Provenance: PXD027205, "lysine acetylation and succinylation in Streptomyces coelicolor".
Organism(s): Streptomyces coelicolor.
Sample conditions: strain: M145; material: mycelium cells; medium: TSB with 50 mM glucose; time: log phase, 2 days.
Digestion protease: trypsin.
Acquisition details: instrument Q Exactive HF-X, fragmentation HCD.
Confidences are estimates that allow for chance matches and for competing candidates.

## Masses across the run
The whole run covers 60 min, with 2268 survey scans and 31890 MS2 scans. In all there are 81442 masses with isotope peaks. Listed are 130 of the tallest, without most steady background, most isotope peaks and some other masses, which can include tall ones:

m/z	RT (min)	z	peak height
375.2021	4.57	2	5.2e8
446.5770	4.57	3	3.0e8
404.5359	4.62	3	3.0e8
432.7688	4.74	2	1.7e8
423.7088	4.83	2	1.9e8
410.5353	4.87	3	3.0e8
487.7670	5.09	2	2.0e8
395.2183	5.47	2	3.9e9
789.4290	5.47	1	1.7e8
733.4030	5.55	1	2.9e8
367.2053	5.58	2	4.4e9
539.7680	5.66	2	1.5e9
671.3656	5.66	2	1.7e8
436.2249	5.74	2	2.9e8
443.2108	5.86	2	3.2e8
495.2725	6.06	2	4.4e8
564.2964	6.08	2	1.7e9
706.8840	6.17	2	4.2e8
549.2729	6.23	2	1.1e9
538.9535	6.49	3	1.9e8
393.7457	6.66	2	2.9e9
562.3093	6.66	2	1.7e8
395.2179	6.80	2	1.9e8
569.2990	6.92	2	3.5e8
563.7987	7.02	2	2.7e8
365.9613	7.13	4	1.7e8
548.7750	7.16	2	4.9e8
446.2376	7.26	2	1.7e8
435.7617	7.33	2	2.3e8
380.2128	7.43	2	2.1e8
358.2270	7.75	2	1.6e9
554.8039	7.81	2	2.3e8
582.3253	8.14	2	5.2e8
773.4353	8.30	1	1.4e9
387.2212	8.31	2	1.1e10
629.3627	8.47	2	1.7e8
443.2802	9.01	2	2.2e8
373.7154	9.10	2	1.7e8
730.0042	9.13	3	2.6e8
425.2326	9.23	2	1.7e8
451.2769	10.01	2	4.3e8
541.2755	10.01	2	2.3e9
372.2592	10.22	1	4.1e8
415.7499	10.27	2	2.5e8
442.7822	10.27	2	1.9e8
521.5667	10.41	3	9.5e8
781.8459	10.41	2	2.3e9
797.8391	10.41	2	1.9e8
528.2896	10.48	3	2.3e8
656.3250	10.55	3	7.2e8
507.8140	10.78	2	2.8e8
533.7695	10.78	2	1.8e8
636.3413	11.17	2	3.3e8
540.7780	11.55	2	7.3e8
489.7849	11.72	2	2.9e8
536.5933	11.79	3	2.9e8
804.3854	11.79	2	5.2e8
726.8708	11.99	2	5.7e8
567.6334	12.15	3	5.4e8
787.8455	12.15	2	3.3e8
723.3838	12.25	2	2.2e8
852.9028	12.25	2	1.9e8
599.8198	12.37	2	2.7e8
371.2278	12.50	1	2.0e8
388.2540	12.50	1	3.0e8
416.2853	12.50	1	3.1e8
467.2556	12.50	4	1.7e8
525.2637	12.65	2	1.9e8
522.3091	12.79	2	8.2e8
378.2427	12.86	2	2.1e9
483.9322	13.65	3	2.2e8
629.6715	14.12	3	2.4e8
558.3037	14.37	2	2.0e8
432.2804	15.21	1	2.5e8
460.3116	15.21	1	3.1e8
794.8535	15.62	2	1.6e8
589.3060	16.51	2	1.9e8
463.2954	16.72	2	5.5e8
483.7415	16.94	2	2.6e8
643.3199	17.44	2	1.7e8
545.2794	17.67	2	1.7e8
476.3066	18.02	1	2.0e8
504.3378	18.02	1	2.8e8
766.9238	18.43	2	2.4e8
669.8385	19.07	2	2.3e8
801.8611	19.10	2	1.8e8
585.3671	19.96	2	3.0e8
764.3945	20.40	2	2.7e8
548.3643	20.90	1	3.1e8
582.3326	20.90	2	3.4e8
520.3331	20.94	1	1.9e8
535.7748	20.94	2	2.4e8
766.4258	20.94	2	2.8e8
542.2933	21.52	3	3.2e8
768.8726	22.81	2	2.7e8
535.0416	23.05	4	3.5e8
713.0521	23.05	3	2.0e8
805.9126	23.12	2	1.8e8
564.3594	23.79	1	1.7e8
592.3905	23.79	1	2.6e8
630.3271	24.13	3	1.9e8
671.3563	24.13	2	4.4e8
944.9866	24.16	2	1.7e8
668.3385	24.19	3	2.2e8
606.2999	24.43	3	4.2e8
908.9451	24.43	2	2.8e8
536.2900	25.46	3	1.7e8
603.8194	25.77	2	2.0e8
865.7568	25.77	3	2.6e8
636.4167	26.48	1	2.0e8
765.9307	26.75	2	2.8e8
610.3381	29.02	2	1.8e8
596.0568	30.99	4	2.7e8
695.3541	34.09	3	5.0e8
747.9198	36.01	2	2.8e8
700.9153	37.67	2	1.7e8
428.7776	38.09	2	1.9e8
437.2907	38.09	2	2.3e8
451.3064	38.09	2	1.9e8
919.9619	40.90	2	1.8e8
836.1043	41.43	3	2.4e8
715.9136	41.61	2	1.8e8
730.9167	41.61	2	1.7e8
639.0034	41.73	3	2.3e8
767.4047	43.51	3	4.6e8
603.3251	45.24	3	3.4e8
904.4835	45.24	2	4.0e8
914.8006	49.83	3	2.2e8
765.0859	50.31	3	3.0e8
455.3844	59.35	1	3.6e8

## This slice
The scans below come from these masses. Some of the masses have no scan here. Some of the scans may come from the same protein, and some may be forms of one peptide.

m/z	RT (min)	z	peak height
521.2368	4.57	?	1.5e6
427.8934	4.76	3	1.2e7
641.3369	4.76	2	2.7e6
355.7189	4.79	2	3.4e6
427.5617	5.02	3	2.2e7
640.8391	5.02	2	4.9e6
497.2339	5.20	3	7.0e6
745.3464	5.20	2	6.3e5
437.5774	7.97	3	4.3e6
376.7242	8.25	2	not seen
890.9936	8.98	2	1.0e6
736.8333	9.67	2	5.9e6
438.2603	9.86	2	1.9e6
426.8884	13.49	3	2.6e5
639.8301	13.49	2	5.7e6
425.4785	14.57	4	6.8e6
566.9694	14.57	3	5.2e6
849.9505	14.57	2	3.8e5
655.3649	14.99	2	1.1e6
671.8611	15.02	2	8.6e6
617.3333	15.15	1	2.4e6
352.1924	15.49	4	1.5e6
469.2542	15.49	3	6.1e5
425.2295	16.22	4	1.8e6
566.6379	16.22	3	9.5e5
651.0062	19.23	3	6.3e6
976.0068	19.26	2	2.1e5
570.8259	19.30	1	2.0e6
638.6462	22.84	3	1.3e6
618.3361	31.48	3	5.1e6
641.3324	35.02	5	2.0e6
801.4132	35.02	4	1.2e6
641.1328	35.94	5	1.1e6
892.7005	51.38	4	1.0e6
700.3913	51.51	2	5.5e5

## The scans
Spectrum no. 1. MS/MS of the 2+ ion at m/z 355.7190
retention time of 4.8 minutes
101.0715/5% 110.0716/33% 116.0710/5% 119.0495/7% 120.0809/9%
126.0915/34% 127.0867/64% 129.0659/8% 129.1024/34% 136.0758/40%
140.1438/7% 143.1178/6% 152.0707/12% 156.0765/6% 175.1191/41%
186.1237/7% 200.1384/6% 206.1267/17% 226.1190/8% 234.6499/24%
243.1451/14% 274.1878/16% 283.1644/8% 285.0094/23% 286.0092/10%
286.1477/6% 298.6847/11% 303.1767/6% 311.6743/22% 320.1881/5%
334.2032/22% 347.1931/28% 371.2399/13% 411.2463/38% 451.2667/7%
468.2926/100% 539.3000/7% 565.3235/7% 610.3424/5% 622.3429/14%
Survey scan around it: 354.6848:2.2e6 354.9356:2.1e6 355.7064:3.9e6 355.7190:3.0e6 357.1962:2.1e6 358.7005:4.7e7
Assigned peaks: none
Best hit: not identified

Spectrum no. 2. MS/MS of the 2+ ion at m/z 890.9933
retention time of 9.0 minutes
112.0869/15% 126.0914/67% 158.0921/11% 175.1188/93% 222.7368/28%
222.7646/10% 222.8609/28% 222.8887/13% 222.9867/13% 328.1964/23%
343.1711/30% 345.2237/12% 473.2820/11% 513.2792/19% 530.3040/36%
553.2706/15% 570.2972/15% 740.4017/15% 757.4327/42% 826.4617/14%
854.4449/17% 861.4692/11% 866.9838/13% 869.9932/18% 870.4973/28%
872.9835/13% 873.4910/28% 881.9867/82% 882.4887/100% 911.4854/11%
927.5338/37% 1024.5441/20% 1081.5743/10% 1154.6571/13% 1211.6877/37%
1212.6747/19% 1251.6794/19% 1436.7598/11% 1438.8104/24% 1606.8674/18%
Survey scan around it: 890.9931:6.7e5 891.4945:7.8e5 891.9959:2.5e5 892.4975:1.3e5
Assigned peaks: none
Best hit: unassigned

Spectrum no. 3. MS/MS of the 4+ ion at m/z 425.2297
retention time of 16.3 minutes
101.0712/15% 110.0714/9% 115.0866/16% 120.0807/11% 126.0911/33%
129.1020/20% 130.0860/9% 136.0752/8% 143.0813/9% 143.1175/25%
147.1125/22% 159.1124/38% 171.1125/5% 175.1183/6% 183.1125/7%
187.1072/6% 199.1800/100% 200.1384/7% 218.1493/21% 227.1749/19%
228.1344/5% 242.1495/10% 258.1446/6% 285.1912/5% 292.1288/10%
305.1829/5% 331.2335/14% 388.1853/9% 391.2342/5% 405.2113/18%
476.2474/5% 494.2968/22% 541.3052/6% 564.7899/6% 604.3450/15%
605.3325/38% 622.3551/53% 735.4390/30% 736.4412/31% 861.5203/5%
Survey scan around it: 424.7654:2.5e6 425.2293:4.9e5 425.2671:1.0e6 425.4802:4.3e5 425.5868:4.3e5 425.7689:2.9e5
Assigned peaks: [(126.09, "imm(K(ac)-NH3)"), (143.12, "imm(K(ac))"), (147.11, "y(1)"), (129.10, "y(1)-H2O"), (115.09, "a(2)"), (130.09, "y(1)-NH3"), (143.08, "b(2)"), (110.07, "imm(H)"), (136.08, "imm(Y)"), (541.31, "y(5)"), (564.79, "y(10)^2"), (187.11, "y(2)-NH3"), (305.18, "y(3)")]
Best hit: AAGISK(+42.01)SSIYHHVTGK
Match confidence: 90%

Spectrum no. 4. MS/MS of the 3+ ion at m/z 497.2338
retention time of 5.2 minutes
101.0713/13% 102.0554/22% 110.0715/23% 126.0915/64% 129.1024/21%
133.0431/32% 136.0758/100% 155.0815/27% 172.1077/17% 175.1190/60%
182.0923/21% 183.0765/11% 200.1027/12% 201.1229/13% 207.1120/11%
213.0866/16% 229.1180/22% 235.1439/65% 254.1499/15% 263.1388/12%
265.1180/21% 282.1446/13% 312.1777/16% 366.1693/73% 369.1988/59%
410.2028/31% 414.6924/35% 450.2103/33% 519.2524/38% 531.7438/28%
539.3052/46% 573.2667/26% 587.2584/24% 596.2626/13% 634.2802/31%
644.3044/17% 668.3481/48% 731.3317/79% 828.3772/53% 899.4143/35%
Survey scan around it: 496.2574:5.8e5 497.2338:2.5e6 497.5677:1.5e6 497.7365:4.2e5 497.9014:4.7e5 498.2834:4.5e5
Assigned peaks: [(136.08, "imm(Y)"), (126.09, "imm(K(ac)-NH3)"), (175.12, "y(1)"), (369.20, "y(3)"), (828.38, "y(6)"), (668.35, "y(5)"), (539.31, "y(4)"), (414.69, "y(6)^2"), (899.41, "y(7)"), (450.21, "y(7)^2"), (133.04, "imm(C(cam))"), (410.20, "b(4)-H2O"), (531.74, "y(8)^2"), (573.27, "b(5)-H2O"), (587.26, "y(9)-H2O^2"), (110.07, "imm(H)"), (102.06, "imm(E)"), (229.12, "int. VE"), (182.09, "b(2)-H2O"), (644.30, "b(6)-H2O"), (172.11, "a(2)"), (312.18, "y(2)"), (282.14, "b(3)-NH3"), (596.26, "y(9)^2"), (201.12, "int. VE-CO"), (101.07, "a(1)"), (200.10, "b(2)"), (183.08, "b(2)-NH3")]
Best hit: QAVEYAC(+57.02)EK(+42.01)GHR
Match confidence: 99%

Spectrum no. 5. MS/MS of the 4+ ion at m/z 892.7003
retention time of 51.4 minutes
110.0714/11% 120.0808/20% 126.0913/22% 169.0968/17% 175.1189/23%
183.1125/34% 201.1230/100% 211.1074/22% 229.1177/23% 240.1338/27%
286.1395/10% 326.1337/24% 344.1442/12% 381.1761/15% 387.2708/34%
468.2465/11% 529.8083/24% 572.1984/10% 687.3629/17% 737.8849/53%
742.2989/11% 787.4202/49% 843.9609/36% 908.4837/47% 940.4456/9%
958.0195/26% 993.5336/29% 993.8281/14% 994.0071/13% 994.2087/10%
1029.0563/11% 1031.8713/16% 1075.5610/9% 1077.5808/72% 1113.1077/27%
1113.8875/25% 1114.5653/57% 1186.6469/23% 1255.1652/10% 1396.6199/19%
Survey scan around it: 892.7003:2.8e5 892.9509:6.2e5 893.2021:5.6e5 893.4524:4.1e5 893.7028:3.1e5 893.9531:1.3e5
Assigned peaks: [(201.12, "a(2)"), (1077.58, "y(20)^2"), (737.88, "y(13)^2"), (787.42, "y(14)^2"), (908.48, "y(16)^2"), (843.96, "y(15)^2"), (387.27, "y(3)"), (993.53, "y(18)^2"), (1113.11, "y(21)^2"), (240.13, "int. APA"), (958.02, "y(17)^2"), (1113.89, "y(30)^3"), (326.13, "b(3)-H2O"), (529.81, "y(9)^2"), (175.12, "y(1)"), (229.12, "b(2)"), (126.09, "imm(K(ac)-NH3)"), (211.11, "b(2)-H2O"), (120.08, "imm(F)"), (1396.62, "b(12)-H2O"), (687.36, "y(12)^2"), (169.10, "int. AP"), (1031.87, "y(28)^3"), (344.14, "b(3)"), (1029.06, "y(19)^2"), (110.07, "imm(H)"), (468.25, "int. PAAVE"), (572.20, "b(5)-H2O"), (1255.17, "y(23)^2"), (286.14, "int. DK(+42.01)"), (1075.56, "y(29)^3")]
Best hit: EVDMDK(+42.01)VEAHFAPAAVELVTAEDFVGRPDLVR
Match confidence: 99%

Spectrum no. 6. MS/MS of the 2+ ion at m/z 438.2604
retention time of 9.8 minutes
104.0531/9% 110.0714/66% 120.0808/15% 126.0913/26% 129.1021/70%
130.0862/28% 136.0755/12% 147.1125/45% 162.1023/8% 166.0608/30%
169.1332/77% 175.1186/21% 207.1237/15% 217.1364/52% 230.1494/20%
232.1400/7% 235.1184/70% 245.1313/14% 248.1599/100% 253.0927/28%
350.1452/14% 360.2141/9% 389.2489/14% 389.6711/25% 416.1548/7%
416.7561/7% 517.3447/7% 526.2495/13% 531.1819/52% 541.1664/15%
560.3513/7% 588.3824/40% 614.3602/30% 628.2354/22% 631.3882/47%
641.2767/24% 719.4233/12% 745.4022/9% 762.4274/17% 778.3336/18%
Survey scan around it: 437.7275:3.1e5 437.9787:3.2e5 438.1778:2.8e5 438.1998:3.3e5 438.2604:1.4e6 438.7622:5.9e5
Assigned peaks: [(217.14, "a(2)"), (631.39, "y(5)"), (614.36, "y(5)-NH3"), (175.12, "y(1)"), (762.43, "y(6)"), (245.13, "b(2)"), (389.25, "y(3)"), (104.05, "imm(M)"), (745.40, "y(6)-NH3"), (560.35, "y(4)")]
Best hit: LMAK(+43.01)TLR
Match confidence: 90%

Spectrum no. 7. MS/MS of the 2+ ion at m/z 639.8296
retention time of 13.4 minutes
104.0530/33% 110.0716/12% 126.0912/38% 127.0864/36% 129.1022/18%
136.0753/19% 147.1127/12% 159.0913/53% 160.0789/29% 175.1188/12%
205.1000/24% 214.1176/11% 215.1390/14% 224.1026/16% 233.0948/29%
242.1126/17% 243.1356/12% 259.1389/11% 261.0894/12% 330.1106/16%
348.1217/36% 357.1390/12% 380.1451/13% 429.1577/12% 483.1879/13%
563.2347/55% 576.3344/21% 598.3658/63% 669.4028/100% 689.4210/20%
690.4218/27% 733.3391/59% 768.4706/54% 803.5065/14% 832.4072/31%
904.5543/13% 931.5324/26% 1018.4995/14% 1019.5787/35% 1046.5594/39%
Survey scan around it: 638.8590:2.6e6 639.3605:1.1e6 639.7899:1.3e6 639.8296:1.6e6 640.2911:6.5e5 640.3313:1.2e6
Assigned peaks: [(669.40, "y(6)"), (598.37, "y(5)"), (768.47, "y(7)"), (1046.56, "y(9)"), (126.09, "imm(K(ac)-NH3)"), (348.12, "b(3)"), (104.05, "imm(M)"), (233.09, "b(2)"), (931.53, "y(8)"), (205.10, "a(2)"), (136.08, "imm(Y)"), (330.11, "b(3)-H2O"), (380.15, "int. TDY"), (175.12, "y(1)")]
Best hit: MTDYVAPK(+42.01)GVR
Match confidence: 99%

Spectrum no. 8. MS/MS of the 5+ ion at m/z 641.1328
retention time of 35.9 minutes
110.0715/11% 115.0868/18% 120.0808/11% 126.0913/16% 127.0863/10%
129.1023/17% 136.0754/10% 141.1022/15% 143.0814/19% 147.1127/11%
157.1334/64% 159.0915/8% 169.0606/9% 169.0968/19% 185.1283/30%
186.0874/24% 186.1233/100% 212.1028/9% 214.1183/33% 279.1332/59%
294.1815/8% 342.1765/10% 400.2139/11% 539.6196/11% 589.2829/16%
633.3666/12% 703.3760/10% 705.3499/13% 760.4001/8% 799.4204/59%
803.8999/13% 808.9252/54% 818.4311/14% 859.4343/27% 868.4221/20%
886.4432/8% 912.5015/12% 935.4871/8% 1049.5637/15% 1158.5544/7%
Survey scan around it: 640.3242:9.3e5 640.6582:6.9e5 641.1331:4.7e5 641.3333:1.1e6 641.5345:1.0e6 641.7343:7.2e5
Assigned peaks: [(186.12, "a(2)"), (799.42, "y(7)"), (808.93, "y(13)^2"), (214.12, "b(2)"), (186.09, "int. GQ"), (143.08, "int. AA"), (115.09, "int. AA-CO"), (126.09, "imm(K(ac)-NH3)"), (589.28, "y(5)"), (1049.56, "y(9)"), (818.43, "int. PNWK(+42.01)HL"), (705.35, "int. PNWK(+42.01)H"), (912.50, "b(8)"), (110.07, "imm(H)"), (400.21, "y(7)^2"), (539.62, "y(13)^3"), (120.08, "imm(F)"), (703.38, "y(11)^2"), (136.08, "imm(Y)"), (212.10, "int. PN"), (159.09, "imm(W)"), (760.40, "y(12)^2")]
Best hit: NVGQIFRPDAADSLTPNWK(+42.01)HLPIGYHGR
Match confidence: 90%

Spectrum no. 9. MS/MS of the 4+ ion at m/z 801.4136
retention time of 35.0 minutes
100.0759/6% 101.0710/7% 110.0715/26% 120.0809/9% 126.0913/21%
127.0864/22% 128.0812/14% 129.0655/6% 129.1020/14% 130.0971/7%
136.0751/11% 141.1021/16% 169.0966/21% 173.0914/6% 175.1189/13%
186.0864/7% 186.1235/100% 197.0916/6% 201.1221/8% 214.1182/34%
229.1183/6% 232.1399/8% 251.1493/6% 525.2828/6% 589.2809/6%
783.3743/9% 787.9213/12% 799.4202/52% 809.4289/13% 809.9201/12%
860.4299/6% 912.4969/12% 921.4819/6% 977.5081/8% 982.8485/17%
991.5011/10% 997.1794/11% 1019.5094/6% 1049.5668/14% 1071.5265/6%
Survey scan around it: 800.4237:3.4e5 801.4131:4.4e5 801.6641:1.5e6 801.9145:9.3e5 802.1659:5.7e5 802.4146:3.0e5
Assigned peaks: [(186.12, "a(2)"), (799.42, "y(7)"), (214.12, "b(2)"), (110.07, "imm(H)"), (1049.57, "y(9)"), (809.43, "y(13)^2"), (175.12, "y(1)"), (912.50, "b(8)"), (997.18, "y(26)^3"), (136.08, "imm(Y)"), (120.08, "imm(F)"), (201.12, "int. SL"), (232.14, "y(2)"), (186.09, "int. GQ"), (101.07, "imm(Q)"), (589.28, "y(5)"), (197.09, "b(2)-NH3"), (525.28, "y(9)^2"), (251.15, "int. HL")]
Best hit: NVGQIFRPDAADSLTPNWK(+43.01)HLPIGYHGR
Match confidence: 30%

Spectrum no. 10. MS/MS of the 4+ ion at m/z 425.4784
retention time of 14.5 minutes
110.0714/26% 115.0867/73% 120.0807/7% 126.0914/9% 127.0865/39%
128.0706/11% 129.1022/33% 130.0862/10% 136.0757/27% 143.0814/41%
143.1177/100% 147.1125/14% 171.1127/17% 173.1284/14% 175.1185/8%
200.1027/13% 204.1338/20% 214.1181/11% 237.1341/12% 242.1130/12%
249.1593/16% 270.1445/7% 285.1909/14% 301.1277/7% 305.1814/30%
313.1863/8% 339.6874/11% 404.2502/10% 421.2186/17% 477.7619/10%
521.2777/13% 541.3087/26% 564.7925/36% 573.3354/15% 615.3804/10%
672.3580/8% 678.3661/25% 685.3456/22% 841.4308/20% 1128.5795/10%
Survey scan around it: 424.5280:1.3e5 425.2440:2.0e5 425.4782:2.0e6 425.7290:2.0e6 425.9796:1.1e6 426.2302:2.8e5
Assigned peaks: [(143.12, "imm(K(ac))"), (115.09, "a(2)"), (143.08, "b(2)"), (564.79, "y(10)^2"), (129.10, "y(1)-H2O"), (305.18, "y(3)"), (136.08, "imm(Y)"), (110.07, "imm(H)"), (541.31, "y(5)"), (678.37, "y(6)"), (204.13, "y(2)"), (841.43, "y(7)"), (421.22, "y(7)^2"), (171.11, "int. GI"), (147.11, "y(1)"), (285.19, "a(4)"), (521.28, "y(9)^2"), (200.10, "b(3)"), (237.13, "int. HV"), (339.69, "y(6)^2"), (1128.58, "y(10)"), (477.76, "y(8)^2"), (404.25, "y(4)"), (130.09, "y(1)-NH3"), (126.09, "imm(K(ac)-NH3)"), (313.19, "b(4)"), (301.13, "int. YH")]
Best hit: AAGISK(+42.01)SSIYHHVTGK with an M+1 precursor
Match confidence: 90%

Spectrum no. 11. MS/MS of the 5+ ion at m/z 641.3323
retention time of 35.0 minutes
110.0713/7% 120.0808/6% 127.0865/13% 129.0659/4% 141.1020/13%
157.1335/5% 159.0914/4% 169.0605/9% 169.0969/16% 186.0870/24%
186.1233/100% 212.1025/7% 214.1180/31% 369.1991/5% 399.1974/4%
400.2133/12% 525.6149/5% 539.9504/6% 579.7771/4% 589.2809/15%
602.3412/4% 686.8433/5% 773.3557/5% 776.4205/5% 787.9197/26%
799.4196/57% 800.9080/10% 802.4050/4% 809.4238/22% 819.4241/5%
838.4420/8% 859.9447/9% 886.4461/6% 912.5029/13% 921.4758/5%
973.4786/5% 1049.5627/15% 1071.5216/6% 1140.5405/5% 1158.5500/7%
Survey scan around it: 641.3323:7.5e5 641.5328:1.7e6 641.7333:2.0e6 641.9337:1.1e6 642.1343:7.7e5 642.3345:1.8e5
Assigned peaks: [(186.12, "a(2)"), (799.42, "y(7)"), (214.12, "b(2)"), (186.09, "int. GQ"), (809.42, "y(13)^2"), (589.28, "y(5)"), (1049.56, "y(9)"), (912.50, "b(8)"), (400.21, "y(7)^2"), (800.91, "y(13)-NH3^2"), (859.94, "y(14)^2"), (212.10, "int. PN"), (110.07, "imm(H)"), (539.95, "y(13)^3"), (120.08, "imm(F)"), (369.20, "y(3)"), (819.42, "int. PNWK(+43.01)HL"), (399.20, "b(4)"), (159.09, "imm(W)")]
Best hit: NVGQIFRPDAADSLTPNWK(+43.01)HLPIGYHGR
Match confidence: 30%

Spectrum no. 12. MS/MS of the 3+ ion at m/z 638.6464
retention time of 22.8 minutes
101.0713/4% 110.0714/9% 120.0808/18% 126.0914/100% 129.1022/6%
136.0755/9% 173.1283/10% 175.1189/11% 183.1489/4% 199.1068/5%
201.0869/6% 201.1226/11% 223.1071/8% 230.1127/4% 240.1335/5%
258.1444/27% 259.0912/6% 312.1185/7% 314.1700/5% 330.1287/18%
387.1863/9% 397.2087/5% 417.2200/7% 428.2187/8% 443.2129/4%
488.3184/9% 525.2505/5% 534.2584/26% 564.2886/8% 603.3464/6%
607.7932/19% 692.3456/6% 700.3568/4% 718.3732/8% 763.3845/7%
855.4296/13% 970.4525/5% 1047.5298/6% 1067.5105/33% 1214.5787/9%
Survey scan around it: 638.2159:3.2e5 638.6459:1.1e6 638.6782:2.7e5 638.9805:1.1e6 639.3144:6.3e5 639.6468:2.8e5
Assigned peaks: [(126.09, "imm(K(ac)-NH3)"), (1067.51, "y(9)"), (258.14, "b(2)"), (534.26, "y(9)^2"), (607.79, "y(10)^2"), (330.13, "int. EEA"), (120.08, "imm(F)"), (855.43, "y(7)"), (175.12, "y(1)"), (110.07, "imm(H)"), (1214.58, "y(10)"), (488.32, "y(4)"), (387.19, "b(3)"), (428.22, "y(7)^2"), (718.37, "y(6)"), (312.12, "int. EEA-H2O"), (201.09, "int. EA"), (603.35, "y(5)"), (259.09, "int. EE"), (970.45, "y(8)"), (525.25, "y(9)-H2O^2"), (240.13, "b(2)-H2O"), (314.17, "int. EAI"), (700.36, "b(6)"), (443.21, "int. EEAI")]
Best hit: SK(+42.01)EEAIFPDHDDTLVR
Match confidence: 99%

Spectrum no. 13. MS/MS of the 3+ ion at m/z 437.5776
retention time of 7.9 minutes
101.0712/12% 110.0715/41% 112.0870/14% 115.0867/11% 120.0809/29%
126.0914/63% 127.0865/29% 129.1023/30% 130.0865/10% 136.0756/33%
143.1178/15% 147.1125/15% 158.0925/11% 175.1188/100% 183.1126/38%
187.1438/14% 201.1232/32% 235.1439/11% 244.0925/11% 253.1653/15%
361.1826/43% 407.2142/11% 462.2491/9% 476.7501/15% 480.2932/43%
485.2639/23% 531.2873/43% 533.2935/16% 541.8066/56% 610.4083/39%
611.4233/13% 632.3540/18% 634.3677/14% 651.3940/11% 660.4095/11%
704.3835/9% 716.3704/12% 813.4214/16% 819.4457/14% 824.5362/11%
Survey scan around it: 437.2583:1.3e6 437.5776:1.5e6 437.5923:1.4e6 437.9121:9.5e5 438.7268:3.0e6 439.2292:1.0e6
Assigned peaks: none
Best hit: no confident match

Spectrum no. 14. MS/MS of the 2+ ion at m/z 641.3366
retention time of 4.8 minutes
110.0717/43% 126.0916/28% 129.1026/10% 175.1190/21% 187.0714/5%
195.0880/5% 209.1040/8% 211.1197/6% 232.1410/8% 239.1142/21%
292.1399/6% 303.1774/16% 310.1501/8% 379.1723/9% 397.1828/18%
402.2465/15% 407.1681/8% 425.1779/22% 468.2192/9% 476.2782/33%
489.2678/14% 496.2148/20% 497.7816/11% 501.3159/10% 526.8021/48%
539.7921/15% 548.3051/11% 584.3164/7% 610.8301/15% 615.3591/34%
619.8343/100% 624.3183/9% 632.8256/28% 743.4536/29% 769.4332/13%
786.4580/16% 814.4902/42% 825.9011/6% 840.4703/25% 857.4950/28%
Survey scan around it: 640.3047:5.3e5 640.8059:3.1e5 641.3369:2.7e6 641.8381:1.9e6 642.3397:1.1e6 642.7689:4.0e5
Assigned peaks: [(110.07, "imm(H)"), (615.36, "y(6)"), (857.50, "y(8)"), (632.83, "precursor-NH3^2"), (840.47, "y(8)-NH3"), (425.18, "b(4)"), (239.11, "int. TH"), (175.12, "y(1)"), (496.21, "b(5)"), (397.18, "a(4)"), (786.46, "y(7)"), (303.18, "y(3)"), (539.79, "y(10)-NH3^2"), (402.25, "y(4)"), (489.27, "y(9)-NH3^2"), (769.43, "y(7)-NH3"), (548.31, "y(10)^2"), (497.78, "y(9)^2"), (501.32, "y(5)"), (468.22, "a(5)"), (232.14, "y(2)"), (209.10, "int. HA"), (407.17, "b(4)-H2O"), (310.15, "int. THA"), (292.14, "int. THA-H2O"), (211.12, "int. TH-CO"), (187.07, "b(2)")]
Best hit: ADTHAK(+43.01)NVVAGR
Match confidence: 90%

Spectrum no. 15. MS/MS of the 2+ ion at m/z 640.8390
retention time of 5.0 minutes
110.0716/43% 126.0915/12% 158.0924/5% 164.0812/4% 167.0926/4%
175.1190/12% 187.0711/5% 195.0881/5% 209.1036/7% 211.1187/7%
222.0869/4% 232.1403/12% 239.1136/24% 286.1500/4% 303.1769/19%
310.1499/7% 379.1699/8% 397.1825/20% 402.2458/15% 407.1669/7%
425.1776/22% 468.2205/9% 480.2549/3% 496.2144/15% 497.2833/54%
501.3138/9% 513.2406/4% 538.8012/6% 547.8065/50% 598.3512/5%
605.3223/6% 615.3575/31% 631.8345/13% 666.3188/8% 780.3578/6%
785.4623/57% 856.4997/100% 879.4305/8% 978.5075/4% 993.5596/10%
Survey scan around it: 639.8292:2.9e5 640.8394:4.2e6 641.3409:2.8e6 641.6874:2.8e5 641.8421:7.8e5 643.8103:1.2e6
Relative to scan 14, the neutral mass is about 1.00 Da lighter. Shared peaks include that scan's b(4), b(5), y(1), y(2), y(3), y(4), y(5) and y(6). Moved by the same mass, divided by the ion's charge: that scan's y(7) to 785.46, y(8) to 856.50, y(9)^2 to 497.28, y(10)^2 to 547.81.
Assigned peaks: [(856.50, "y(8)"), (785.46, "y(7)"), (497.28, "y(9)^2"), (547.81, "y(10)^2"), (110.07, "imm(H)"), (615.36, "y(6)"), (239.11, "int. TH"), (425.18, "b(4)"), (397.18, "a(4)"), (303.18, "y(3)"), (496.21, "b(5)"), (402.25, "y(4)"), (631.83, "precursor-H2O^2"), (126.09, "imm(K(ac)-NH3)"), (175.12, "y(1)"), (232.14, "y(2)"), (993.56, "y(9)"), (501.31, "y(5)"), (468.22, "a(5)"), (666.32, "b(6)"), (879.43, "b(8)"), (211.12, "int. TH-CO"), (407.17, "b(4)-H2O"), (209.10, "int. HA"), (310.15, "int. THA"), (780.36, "b(7)"), (538.80, "y(10)-H2O^2"), (605.32, "y(11)^2"), (187.07, "b(2)"), (158.09, "y(1)-NH3"), (286.15, "y(3)-NH3"), (978.51, "b(9)"), (480.25, "int. THAK(+42.01)")]
Best hit: ADTHAK(+42.01)NVVAGR
Match confidence: 99%

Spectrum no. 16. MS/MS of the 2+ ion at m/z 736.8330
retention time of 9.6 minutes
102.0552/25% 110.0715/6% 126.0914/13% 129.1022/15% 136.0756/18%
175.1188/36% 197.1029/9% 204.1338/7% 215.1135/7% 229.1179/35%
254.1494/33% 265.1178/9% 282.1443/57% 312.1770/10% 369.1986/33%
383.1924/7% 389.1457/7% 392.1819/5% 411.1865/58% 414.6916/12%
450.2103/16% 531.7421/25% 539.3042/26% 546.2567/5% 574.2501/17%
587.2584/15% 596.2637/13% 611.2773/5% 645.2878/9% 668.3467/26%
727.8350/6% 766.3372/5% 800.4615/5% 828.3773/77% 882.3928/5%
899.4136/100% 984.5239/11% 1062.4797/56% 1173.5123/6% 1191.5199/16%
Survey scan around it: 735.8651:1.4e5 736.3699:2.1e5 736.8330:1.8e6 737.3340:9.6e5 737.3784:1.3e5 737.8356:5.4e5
Against scan 4, this peptide measures about 17.03 Da lighter. Shared peaks include that scan's y(4), y(5), y(6), y(6)^2, y(7), y(7)^2, y(8)^2 and y(9)^2.
Assigned peaks: [(899.41, "y(7)"), (828.38, "y(6)"), (411.19, "b(4)"), (282.14, "b(3)"), (1062.48, "y(8)"), (175.12, "y(1)"), (229.12, "int. VE"), (254.15, "a(3)"), (369.20, "y(3)"), (668.35, "y(5)"), (539.30, "y(4)"), (102.06, "imm(E)"), (531.74, "y(8)^2"), (136.08, "imm(Y)"), (574.25, "b(5)"), (450.21, "y(7)^2"), (1191.52, "y(9)"), (587.26, "y(9)-H2O^2"), (126.09, "imm(K(ac)-NH3)"), (596.26, "y(9)^2"), (414.69, "y(6)^2"), (312.18, "y(2)"), (645.29, "b(6)"), (265.12, "b(3)-NH3"), (383.19, "a(4)"), (110.07, "imm(H)"), (1173.51, "y(9)-H2O"), (392.18, "int. VEY"), (882.39, "y(7)-NH3"), (546.26, "a(5)")]
Best hit: (-17.03)-QAVEYAC(+57.02)EK(+42.01)GHR
Match confidence: 99%

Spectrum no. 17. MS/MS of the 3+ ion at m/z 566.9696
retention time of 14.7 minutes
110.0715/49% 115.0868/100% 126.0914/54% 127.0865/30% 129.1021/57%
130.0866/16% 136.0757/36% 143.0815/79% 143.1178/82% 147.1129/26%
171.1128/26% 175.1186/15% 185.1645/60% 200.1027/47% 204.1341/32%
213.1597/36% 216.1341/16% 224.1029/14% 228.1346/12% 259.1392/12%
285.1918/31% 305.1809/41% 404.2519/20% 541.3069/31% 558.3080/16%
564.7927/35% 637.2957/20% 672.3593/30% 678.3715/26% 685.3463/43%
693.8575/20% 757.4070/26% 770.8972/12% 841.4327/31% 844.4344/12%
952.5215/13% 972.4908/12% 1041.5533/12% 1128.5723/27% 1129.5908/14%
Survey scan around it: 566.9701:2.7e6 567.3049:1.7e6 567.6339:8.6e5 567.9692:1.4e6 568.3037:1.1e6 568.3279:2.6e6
Assigned peaks: [(115.09, "a(2)"), (143.12, "imm(K(ac))"), (143.08, "b(2)"), (129.10, "y(1)-H2O"), (126.09, "imm(K(ac)-NH3)"), (110.07, "imm(H)"), (200.10, "b(3)"), (305.18, "y(3)"), (136.08, "imm(Y)"), (564.79, "y(10)^2"), (204.13, "y(2)"), (841.43, "y(7)"), (541.31, "y(5)"), (1128.57, "y(10)"), (678.37, "y(6)"), (147.11, "y(1)"), (171.11, "int. GI"), (404.25, "y(4)"), (130.09, "y(1)-NH3"), (1041.55, "y(9)")]
Best hit: AAGISK(+42.01)SSIYHHVTGK with an M+1 precursor
Match confidence: 99%

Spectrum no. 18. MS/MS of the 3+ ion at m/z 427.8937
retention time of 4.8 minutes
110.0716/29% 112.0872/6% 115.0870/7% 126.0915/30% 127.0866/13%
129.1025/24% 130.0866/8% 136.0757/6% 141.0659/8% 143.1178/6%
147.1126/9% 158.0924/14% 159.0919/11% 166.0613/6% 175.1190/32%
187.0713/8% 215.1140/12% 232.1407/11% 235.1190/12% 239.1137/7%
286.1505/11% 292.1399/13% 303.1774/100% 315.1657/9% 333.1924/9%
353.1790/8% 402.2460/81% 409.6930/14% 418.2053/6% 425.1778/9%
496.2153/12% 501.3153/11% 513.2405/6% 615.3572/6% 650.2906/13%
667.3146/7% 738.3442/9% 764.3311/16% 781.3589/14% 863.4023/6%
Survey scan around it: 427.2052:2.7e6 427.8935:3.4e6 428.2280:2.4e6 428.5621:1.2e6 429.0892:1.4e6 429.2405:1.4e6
Assigned peaks: none
Best hit: no reliable match

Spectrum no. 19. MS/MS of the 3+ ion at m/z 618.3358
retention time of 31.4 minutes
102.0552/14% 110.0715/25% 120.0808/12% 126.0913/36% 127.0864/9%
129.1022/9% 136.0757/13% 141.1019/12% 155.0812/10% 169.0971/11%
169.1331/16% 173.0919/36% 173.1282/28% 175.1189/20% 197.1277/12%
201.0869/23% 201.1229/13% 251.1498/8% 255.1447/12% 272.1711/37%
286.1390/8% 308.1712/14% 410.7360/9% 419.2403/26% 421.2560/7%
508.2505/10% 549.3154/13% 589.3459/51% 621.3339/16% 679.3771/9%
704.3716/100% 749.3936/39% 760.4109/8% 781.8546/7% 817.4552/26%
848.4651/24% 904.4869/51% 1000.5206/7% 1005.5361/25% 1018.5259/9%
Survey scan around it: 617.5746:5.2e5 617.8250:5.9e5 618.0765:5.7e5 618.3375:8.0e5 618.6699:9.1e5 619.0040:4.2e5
Assigned peaks: [(704.37, "y(5)"), (589.35, "y(4)"), (904.49, "y(7)"), (749.39, "b(7)"), (272.17, "y(2)"), (173.09, "a(2)"), (126.09, "imm(K(ac)-NH3)"), (173.13, "int. VT-CO"), (817.46, "y(6)"), (419.24, "y(3)"), (1005.54, "y(8)"), (110.07, "imm(H)"), (848.47, "b(8)"), (201.09, "b(2)"), (175.12, "y(1)"), (621.33, "b(6)"), (102.06, "imm(E)"), (308.17, "int. GLH"), (201.12, "int. VT"), (120.08, "imm(F)"), (255.14, "y(2)-NH3"), (508.25, "b(5)"), (1018.53, "b(10)-H2O"), (286.14, "int. DK(+42.01)"), (251.15, "int. LH"), (421.26, "int. GLHL")]
Best hit: AEGLHLQVTSIDK(+42.01)FPR
Match confidence: 99%

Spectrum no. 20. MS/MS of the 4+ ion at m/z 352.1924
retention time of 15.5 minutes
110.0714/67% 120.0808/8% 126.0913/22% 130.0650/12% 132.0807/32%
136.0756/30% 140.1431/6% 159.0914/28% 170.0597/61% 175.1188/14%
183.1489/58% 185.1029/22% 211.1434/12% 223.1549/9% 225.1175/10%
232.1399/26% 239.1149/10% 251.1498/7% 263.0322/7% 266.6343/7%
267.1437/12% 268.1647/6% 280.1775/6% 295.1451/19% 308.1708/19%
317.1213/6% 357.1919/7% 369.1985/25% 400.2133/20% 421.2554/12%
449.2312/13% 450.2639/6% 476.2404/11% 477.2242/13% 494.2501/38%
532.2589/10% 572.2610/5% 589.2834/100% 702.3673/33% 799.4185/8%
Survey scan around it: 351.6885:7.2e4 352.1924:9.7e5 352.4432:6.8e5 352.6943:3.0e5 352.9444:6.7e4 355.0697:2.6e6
Compared with scan 8, this peptide measures about 1795.89 Da lighter. Shared peaks include that scan's y(5), y(7) and y(7)^2.
Assigned peaks: [(589.28, "y(5)"), (110.07, "imm(H)"), (183.15, "int. LP-CO"), (494.25, "b(3)"), (702.37, "y(6)"), (136.08, "imm(Y)"), (159.09, "imm(W)"), (232.14, "y(2)"), (369.20, "y(3)"), (185.10, "y(3)^2"), (126.09, "imm(K(ac)-NH3)"), (400.21, "y(7)^2"), (295.15, "y(5)^2"), (308.17, "int. K(+42.01)H"), (175.12, "y(1)"), (477.22, "b(3)-NH3"), (267.14, "y(7)^3"), (211.14, "int. LP"), (421.26, "int. K(+42.01)HL"), (476.24, "b(3)-H2O"), (532.26, "y(4)"), (239.11, "b(3)-NH3^2"), (223.15, "int. HL-CO"), (799.42, "y(7)"), (357.19, "b(2)"), (266.63, "y(4)^2"), (251.15, "int. HL"), (268.16, "int. PIG"), (280.18, "int. K(+42.01)H-CO"), (572.26, "y(5)-NH3")]
Best hit: WK(+42.01)HLPIGYHGR
Match confidence: 99%

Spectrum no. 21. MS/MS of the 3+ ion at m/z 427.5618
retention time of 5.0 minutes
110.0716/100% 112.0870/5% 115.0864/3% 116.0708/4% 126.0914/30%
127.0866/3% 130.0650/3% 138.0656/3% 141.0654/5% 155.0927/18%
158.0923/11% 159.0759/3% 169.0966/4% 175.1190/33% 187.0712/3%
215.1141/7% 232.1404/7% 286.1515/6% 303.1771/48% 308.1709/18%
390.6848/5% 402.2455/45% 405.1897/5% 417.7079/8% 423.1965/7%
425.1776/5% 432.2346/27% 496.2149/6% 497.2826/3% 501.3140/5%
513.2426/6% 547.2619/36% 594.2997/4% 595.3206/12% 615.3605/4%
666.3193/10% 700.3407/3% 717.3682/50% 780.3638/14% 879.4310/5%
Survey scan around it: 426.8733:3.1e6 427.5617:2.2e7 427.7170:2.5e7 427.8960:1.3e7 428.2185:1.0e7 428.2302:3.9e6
Same neutral mass as scan 15, at another charge and at about the same time. Shared peaks include scan 15's b(8), y(1), y(2), y(3), y(4), y(5), y(6) and y(9)^2.
Assigned peaks: [(110.07, "imm(H)"), (303.18, "y(3)"), (402.25, "y(4)"), (175.12, "y(1)"), (126.09, "imm(K(ac)-NH3)"), (780.36, "b(7)"), (158.09, "y(1)-NH3"), (666.32, "b(6)"), (232.14, "y(2)"), (215.11, "y(2)-NH3"), (496.21, "b(5)"), (286.15, "y(3)-NH3"), (879.43, "b(8)"), (390.68, "b(7)^2"), (112.09, "imm(R-NH3)"), (501.31, "y(5)"), (425.18, "b(4)"), (615.36, "y(6)"), (187.07, "b(2)"), (159.08, "a(2)"), (497.28, "y(9)^2")]
Best hit: ADTHAK(+42.01)NVVAGR
Match confidence: 99%

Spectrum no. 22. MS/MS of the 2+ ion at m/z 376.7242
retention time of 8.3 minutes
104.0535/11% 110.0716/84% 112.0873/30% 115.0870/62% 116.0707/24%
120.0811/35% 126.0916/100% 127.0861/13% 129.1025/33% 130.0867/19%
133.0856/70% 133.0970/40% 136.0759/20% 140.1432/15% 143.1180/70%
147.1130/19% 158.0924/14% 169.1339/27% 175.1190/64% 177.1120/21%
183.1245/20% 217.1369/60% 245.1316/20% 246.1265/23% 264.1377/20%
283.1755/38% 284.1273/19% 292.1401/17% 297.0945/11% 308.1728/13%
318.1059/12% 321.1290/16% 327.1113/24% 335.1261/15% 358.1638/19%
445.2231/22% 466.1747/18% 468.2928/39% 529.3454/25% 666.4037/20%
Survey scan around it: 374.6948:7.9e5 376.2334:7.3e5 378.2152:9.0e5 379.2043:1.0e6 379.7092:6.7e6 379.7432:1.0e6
Assigned peaks: [(126.09, "imm(K(ac)-NH3)"), (143.12, "a(1)"), (175.12, "y(1)"), (468.29, "y(4)"), (112.09, "imm(R-NH3)"), (158.09, "y(1)-NH3")]
Best hit: K(+42.01)GGPVPR
Match confidence: 30%

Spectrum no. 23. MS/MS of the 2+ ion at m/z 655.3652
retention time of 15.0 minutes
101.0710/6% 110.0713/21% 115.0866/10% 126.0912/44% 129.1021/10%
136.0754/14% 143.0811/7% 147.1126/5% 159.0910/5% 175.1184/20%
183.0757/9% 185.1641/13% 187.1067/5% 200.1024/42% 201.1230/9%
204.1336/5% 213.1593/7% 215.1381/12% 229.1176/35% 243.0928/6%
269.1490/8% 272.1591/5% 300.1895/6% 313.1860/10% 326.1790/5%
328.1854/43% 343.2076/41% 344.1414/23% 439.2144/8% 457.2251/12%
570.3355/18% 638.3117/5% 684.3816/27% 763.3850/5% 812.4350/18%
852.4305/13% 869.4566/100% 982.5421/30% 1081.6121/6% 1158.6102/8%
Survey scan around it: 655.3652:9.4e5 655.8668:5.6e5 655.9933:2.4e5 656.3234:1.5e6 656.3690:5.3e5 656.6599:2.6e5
Assigned peaks: [(869.46, "y(8)"), (126.09, "imm(K(ac)-NH3)"), (328.19, "b(3)"), (343.21, "y(3)"), (229.12, "b(2)"), (982.54, "y(9)"), (684.38, "y(6)"), (175.12, "y(1)"), (570.34, "y(5)"), (812.44, "y(7)"), (852.43, "y(8)-NH3"), (185.16, "int. VL-CO"), (201.12, "a(2)"), (213.16, "int. VL"), (300.19, "a(3)"), (1081.61, "y(10)"), (101.07, "imm(Q)"), (326.18, "y(3)-NH3")]
Best hit: LDVLGQNGK(+42.01)PAR
Match confidence: 99%

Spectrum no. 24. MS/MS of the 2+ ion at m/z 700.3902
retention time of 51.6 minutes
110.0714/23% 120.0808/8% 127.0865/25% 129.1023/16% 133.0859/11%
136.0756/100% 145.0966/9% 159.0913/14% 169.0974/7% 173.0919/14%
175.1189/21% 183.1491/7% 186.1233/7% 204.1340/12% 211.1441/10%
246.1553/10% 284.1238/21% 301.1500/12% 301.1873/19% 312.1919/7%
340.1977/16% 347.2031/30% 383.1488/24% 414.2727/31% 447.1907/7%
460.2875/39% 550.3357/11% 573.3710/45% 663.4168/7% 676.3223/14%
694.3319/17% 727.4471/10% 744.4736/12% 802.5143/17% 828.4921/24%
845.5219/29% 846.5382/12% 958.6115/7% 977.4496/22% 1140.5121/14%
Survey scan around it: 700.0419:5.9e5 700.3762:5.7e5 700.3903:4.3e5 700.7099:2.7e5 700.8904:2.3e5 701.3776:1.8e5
Assigned peaks: [(414.27, "y(4)"), (129.10, "y(1)-H2O"), (159.09, "imm(W)"), (173.09, "b(2)"), (204.13, "y(2)"), (301.15, "b(4)"), (145.10, "a(2)"), (186.12, "y(2)-H2O")]
Best hit: TAAGLWSWLPLGK
Match confidence: 75%

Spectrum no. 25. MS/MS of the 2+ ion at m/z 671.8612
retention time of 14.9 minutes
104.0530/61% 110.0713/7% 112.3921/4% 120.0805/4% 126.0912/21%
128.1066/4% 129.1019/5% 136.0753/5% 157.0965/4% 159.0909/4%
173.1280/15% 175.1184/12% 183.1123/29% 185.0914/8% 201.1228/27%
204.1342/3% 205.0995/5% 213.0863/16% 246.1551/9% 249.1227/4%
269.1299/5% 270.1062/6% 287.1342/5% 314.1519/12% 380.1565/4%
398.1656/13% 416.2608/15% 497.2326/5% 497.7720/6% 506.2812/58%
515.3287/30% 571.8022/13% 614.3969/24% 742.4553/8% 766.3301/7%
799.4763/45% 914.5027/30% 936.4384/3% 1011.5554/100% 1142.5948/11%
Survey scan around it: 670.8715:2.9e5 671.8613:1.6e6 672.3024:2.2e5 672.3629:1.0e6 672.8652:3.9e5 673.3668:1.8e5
Assigned peaks: [(1011.56, "y(9)"), (104.05, "imm(M)"), (506.28, "y(9)^2"), (799.48, "y(7)"), (515.33, "y(4)"), (914.50, "y(8)"), (183.11, "b(2)-H2O"), (201.12, "b(2)"), (614.40, "y(5)"), (126.09, "imm(K(ac)-NH3)"), (213.09, "int. PD"), (173.13, "a(2)"), (416.26, "y(3)"), (398.17, "int. PDGQ"), (571.80, "y(10)^2"), (175.12, "y(1)"), (314.15, "b(3)-H2O"), (1142.59, "y(10)"), (246.16, "y(2)"), (742.46, "y(6)"), (185.09, "int. PD-CO"), (270.11, "int. PDG"), (497.77, "y(9)-NH3^2"), (497.23, "int. PDGQV")]
Best hit: VTMPDGQVVK(+42.01)AR
Match confidence: 99%

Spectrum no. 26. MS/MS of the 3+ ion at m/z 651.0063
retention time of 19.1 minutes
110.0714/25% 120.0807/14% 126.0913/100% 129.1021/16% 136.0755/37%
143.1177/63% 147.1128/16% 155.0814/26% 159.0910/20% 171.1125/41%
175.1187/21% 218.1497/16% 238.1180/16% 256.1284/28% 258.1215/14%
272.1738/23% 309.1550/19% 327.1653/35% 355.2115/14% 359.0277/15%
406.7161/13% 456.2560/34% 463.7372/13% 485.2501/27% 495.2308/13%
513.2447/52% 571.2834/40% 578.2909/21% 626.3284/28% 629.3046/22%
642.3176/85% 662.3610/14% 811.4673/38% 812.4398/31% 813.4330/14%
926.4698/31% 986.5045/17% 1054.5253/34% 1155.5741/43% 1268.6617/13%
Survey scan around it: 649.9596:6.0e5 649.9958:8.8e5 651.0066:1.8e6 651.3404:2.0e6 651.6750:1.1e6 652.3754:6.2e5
Assigned peaks: [(126.09, "imm(K(ac)-NH3)"), (642.32, "y(6)"), (143.12, "a(2)"), (513.24, "int. PGTAW"), (1155.57, "y(11)"), (171.11, "b(2)"), (571.28, "y(5)"), (327.17, "int. APGT"), (456.26, "y(4)"), (1054.53, "y(10)"), (926.47, "y(8)"), (256.13, "int. PGT"), (626.33, "int. PGTAWI"), (155.08, "int. PG"), (110.07, "imm(H)"), (578.29, "y(11)^2"), (159.09, "imm(W)"), (218.15, "y(2)"), (238.12, "int. PGT-H2O"), (129.10, "y(1)-H2O"), (147.11, "y(1)"), (355.21, "y(3)"), (258.12, "int. AW"), (406.72, "y(7)^2"), (463.74, "y(8)^2"), (1268.66, "y(12)")]
Best hit: VAPGTAWITGANK(+42.01)ADTHAK
Match confidence: 99%

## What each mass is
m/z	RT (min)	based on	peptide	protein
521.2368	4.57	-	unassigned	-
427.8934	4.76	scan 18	unassigned	-
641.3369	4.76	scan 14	ADTHAK(+43.01)NVVAGR	proS
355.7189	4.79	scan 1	unassigned	-
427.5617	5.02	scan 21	ADTHAK(+42.01)NVVAGR	proS
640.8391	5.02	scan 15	ADTHAK(+42.01)NVVAGR	proS
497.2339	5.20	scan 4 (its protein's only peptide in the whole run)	QAVEYAC(+57.02)EK(+42.01)GHR	rbpA (rests on one peptide)
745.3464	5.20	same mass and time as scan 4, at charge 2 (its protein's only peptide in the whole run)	QAVEYAC(+57.02)EK(+42.01)GHR	rbpA (rests on one peptide)
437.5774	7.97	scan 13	unassigned	-
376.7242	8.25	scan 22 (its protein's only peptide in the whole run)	K(+42.01)GGPVPR (only a guess)	Uncharacterized protein (Q9KYB3), if the peptide is right (rests on one peptide)
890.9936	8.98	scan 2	unassigned	-
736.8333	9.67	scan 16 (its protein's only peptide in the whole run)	(-17.03)-QAVEYAC(+57.02)EK(+42.01)GHR	rbpA (rests on one peptide)
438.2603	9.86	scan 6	LMAK(+43.01)TLR	proS
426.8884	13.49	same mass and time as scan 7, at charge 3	MTDYVAPK(+42.01)GVR	dapD
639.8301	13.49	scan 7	MTDYVAPK(+42.01)GVR	dapD
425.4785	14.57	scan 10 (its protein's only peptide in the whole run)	AAGISK(+42.01)SSIYHHVTGK with an M+1 precursor	Transcriptional regulator (Q9XA31) (rests on one peptide)
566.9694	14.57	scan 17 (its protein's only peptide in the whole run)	AAGISK(+42.01)SSIYHHVTGK with an M+1 precursor	Transcriptional regulator (Q9XA31) (rests on one peptide)
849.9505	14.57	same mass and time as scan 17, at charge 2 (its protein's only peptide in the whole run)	AAGISK(+42.01)SSIYHHVTGK with an M+1 precursor	Transcriptional regulator (Q9XA31) (rests on one peptide)
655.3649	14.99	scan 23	LDVLGQNGK(+42.01)PAR	proS
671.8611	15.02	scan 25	VTMPDGQVVK(+42.01)AR	dapD
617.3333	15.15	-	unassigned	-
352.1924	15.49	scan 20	WK(+42.01)HLPIGYHGR	fumarylacetoacetase (Q9XAS2)
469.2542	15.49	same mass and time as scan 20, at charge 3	WK(+42.01)HLPIGYHGR	fumarylacetoacetase (Q9XAS2)
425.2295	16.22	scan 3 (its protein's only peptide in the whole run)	AAGISK(+42.01)SSIYHHVTGK	Transcriptional regulator (Q9XA31) (rests on one peptide)
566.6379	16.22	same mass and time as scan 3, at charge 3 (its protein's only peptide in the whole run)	AAGISK(+42.01)SSIYHHVTGK	Transcriptional regulator (Q9XA31) (rests on one peptide)
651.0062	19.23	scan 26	VAPGTAWITGANK(+42.01)ADTHAK	proS
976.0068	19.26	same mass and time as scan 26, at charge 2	VAPGTAWITGANK(+42.01)ADTHAK	proS
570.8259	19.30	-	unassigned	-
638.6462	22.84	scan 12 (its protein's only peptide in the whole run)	SK(+42.01)EEAIFPDHDDTLVR	Transcriptional regulator (Q9ZBK0) (rests on one peptide)
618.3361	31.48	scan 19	AEGLHLQVTSIDK(+42.01)FPR	dapD
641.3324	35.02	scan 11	NVGQIFRPDAADSLTPNWK(+43.01)HLPIGYHGR (only a guess)	fumarylacetoacetase (Q9XAS2), if the peptide is right
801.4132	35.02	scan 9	NVGQIFRPDAADSLTPNWK(+43.01)HLPIGYHGR (only a guess)	fumarylacetoacetase (Q9XAS2), if the peptide is right
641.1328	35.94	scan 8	NVGQIFRPDAADSLTPNWK(+42.01)HLPIGYHGR	fumarylacetoacetase (Q9XAS2)
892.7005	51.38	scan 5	EVDMDK(+42.01)VEAHFAPAAVELVTAEDFVGRPDLVR	proS
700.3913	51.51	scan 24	TAAGLWSWLPLGK (uncertain)	proS, if the peptide is right

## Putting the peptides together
- Scans 5, 6, 14, 15, 21, 23 and 26: 5 peptides of Proline--tRNA ligase (proS, Q9KYR6). These scans cover residues 12-18, 304-335, 355-379 and 429-440 of its 567 residues. Scan 24 may belong here too.
- Scans 7, 19 and 25: 3 peptides of 2,3,4,5-tetrahydropyridine-2,6-dicarboxylate N-succinyltransferase (dapD, Q9X9V6). These scans cover residues 146-172 and 279-290 of its 329 residues.
- Scans 8 and 20: 2 peptides of fumarylacetoacetase (SCO4580, Q9XAS2). These scans cover residues 133-160 of its 418 residues. Scans 9 and 11 may belong here too.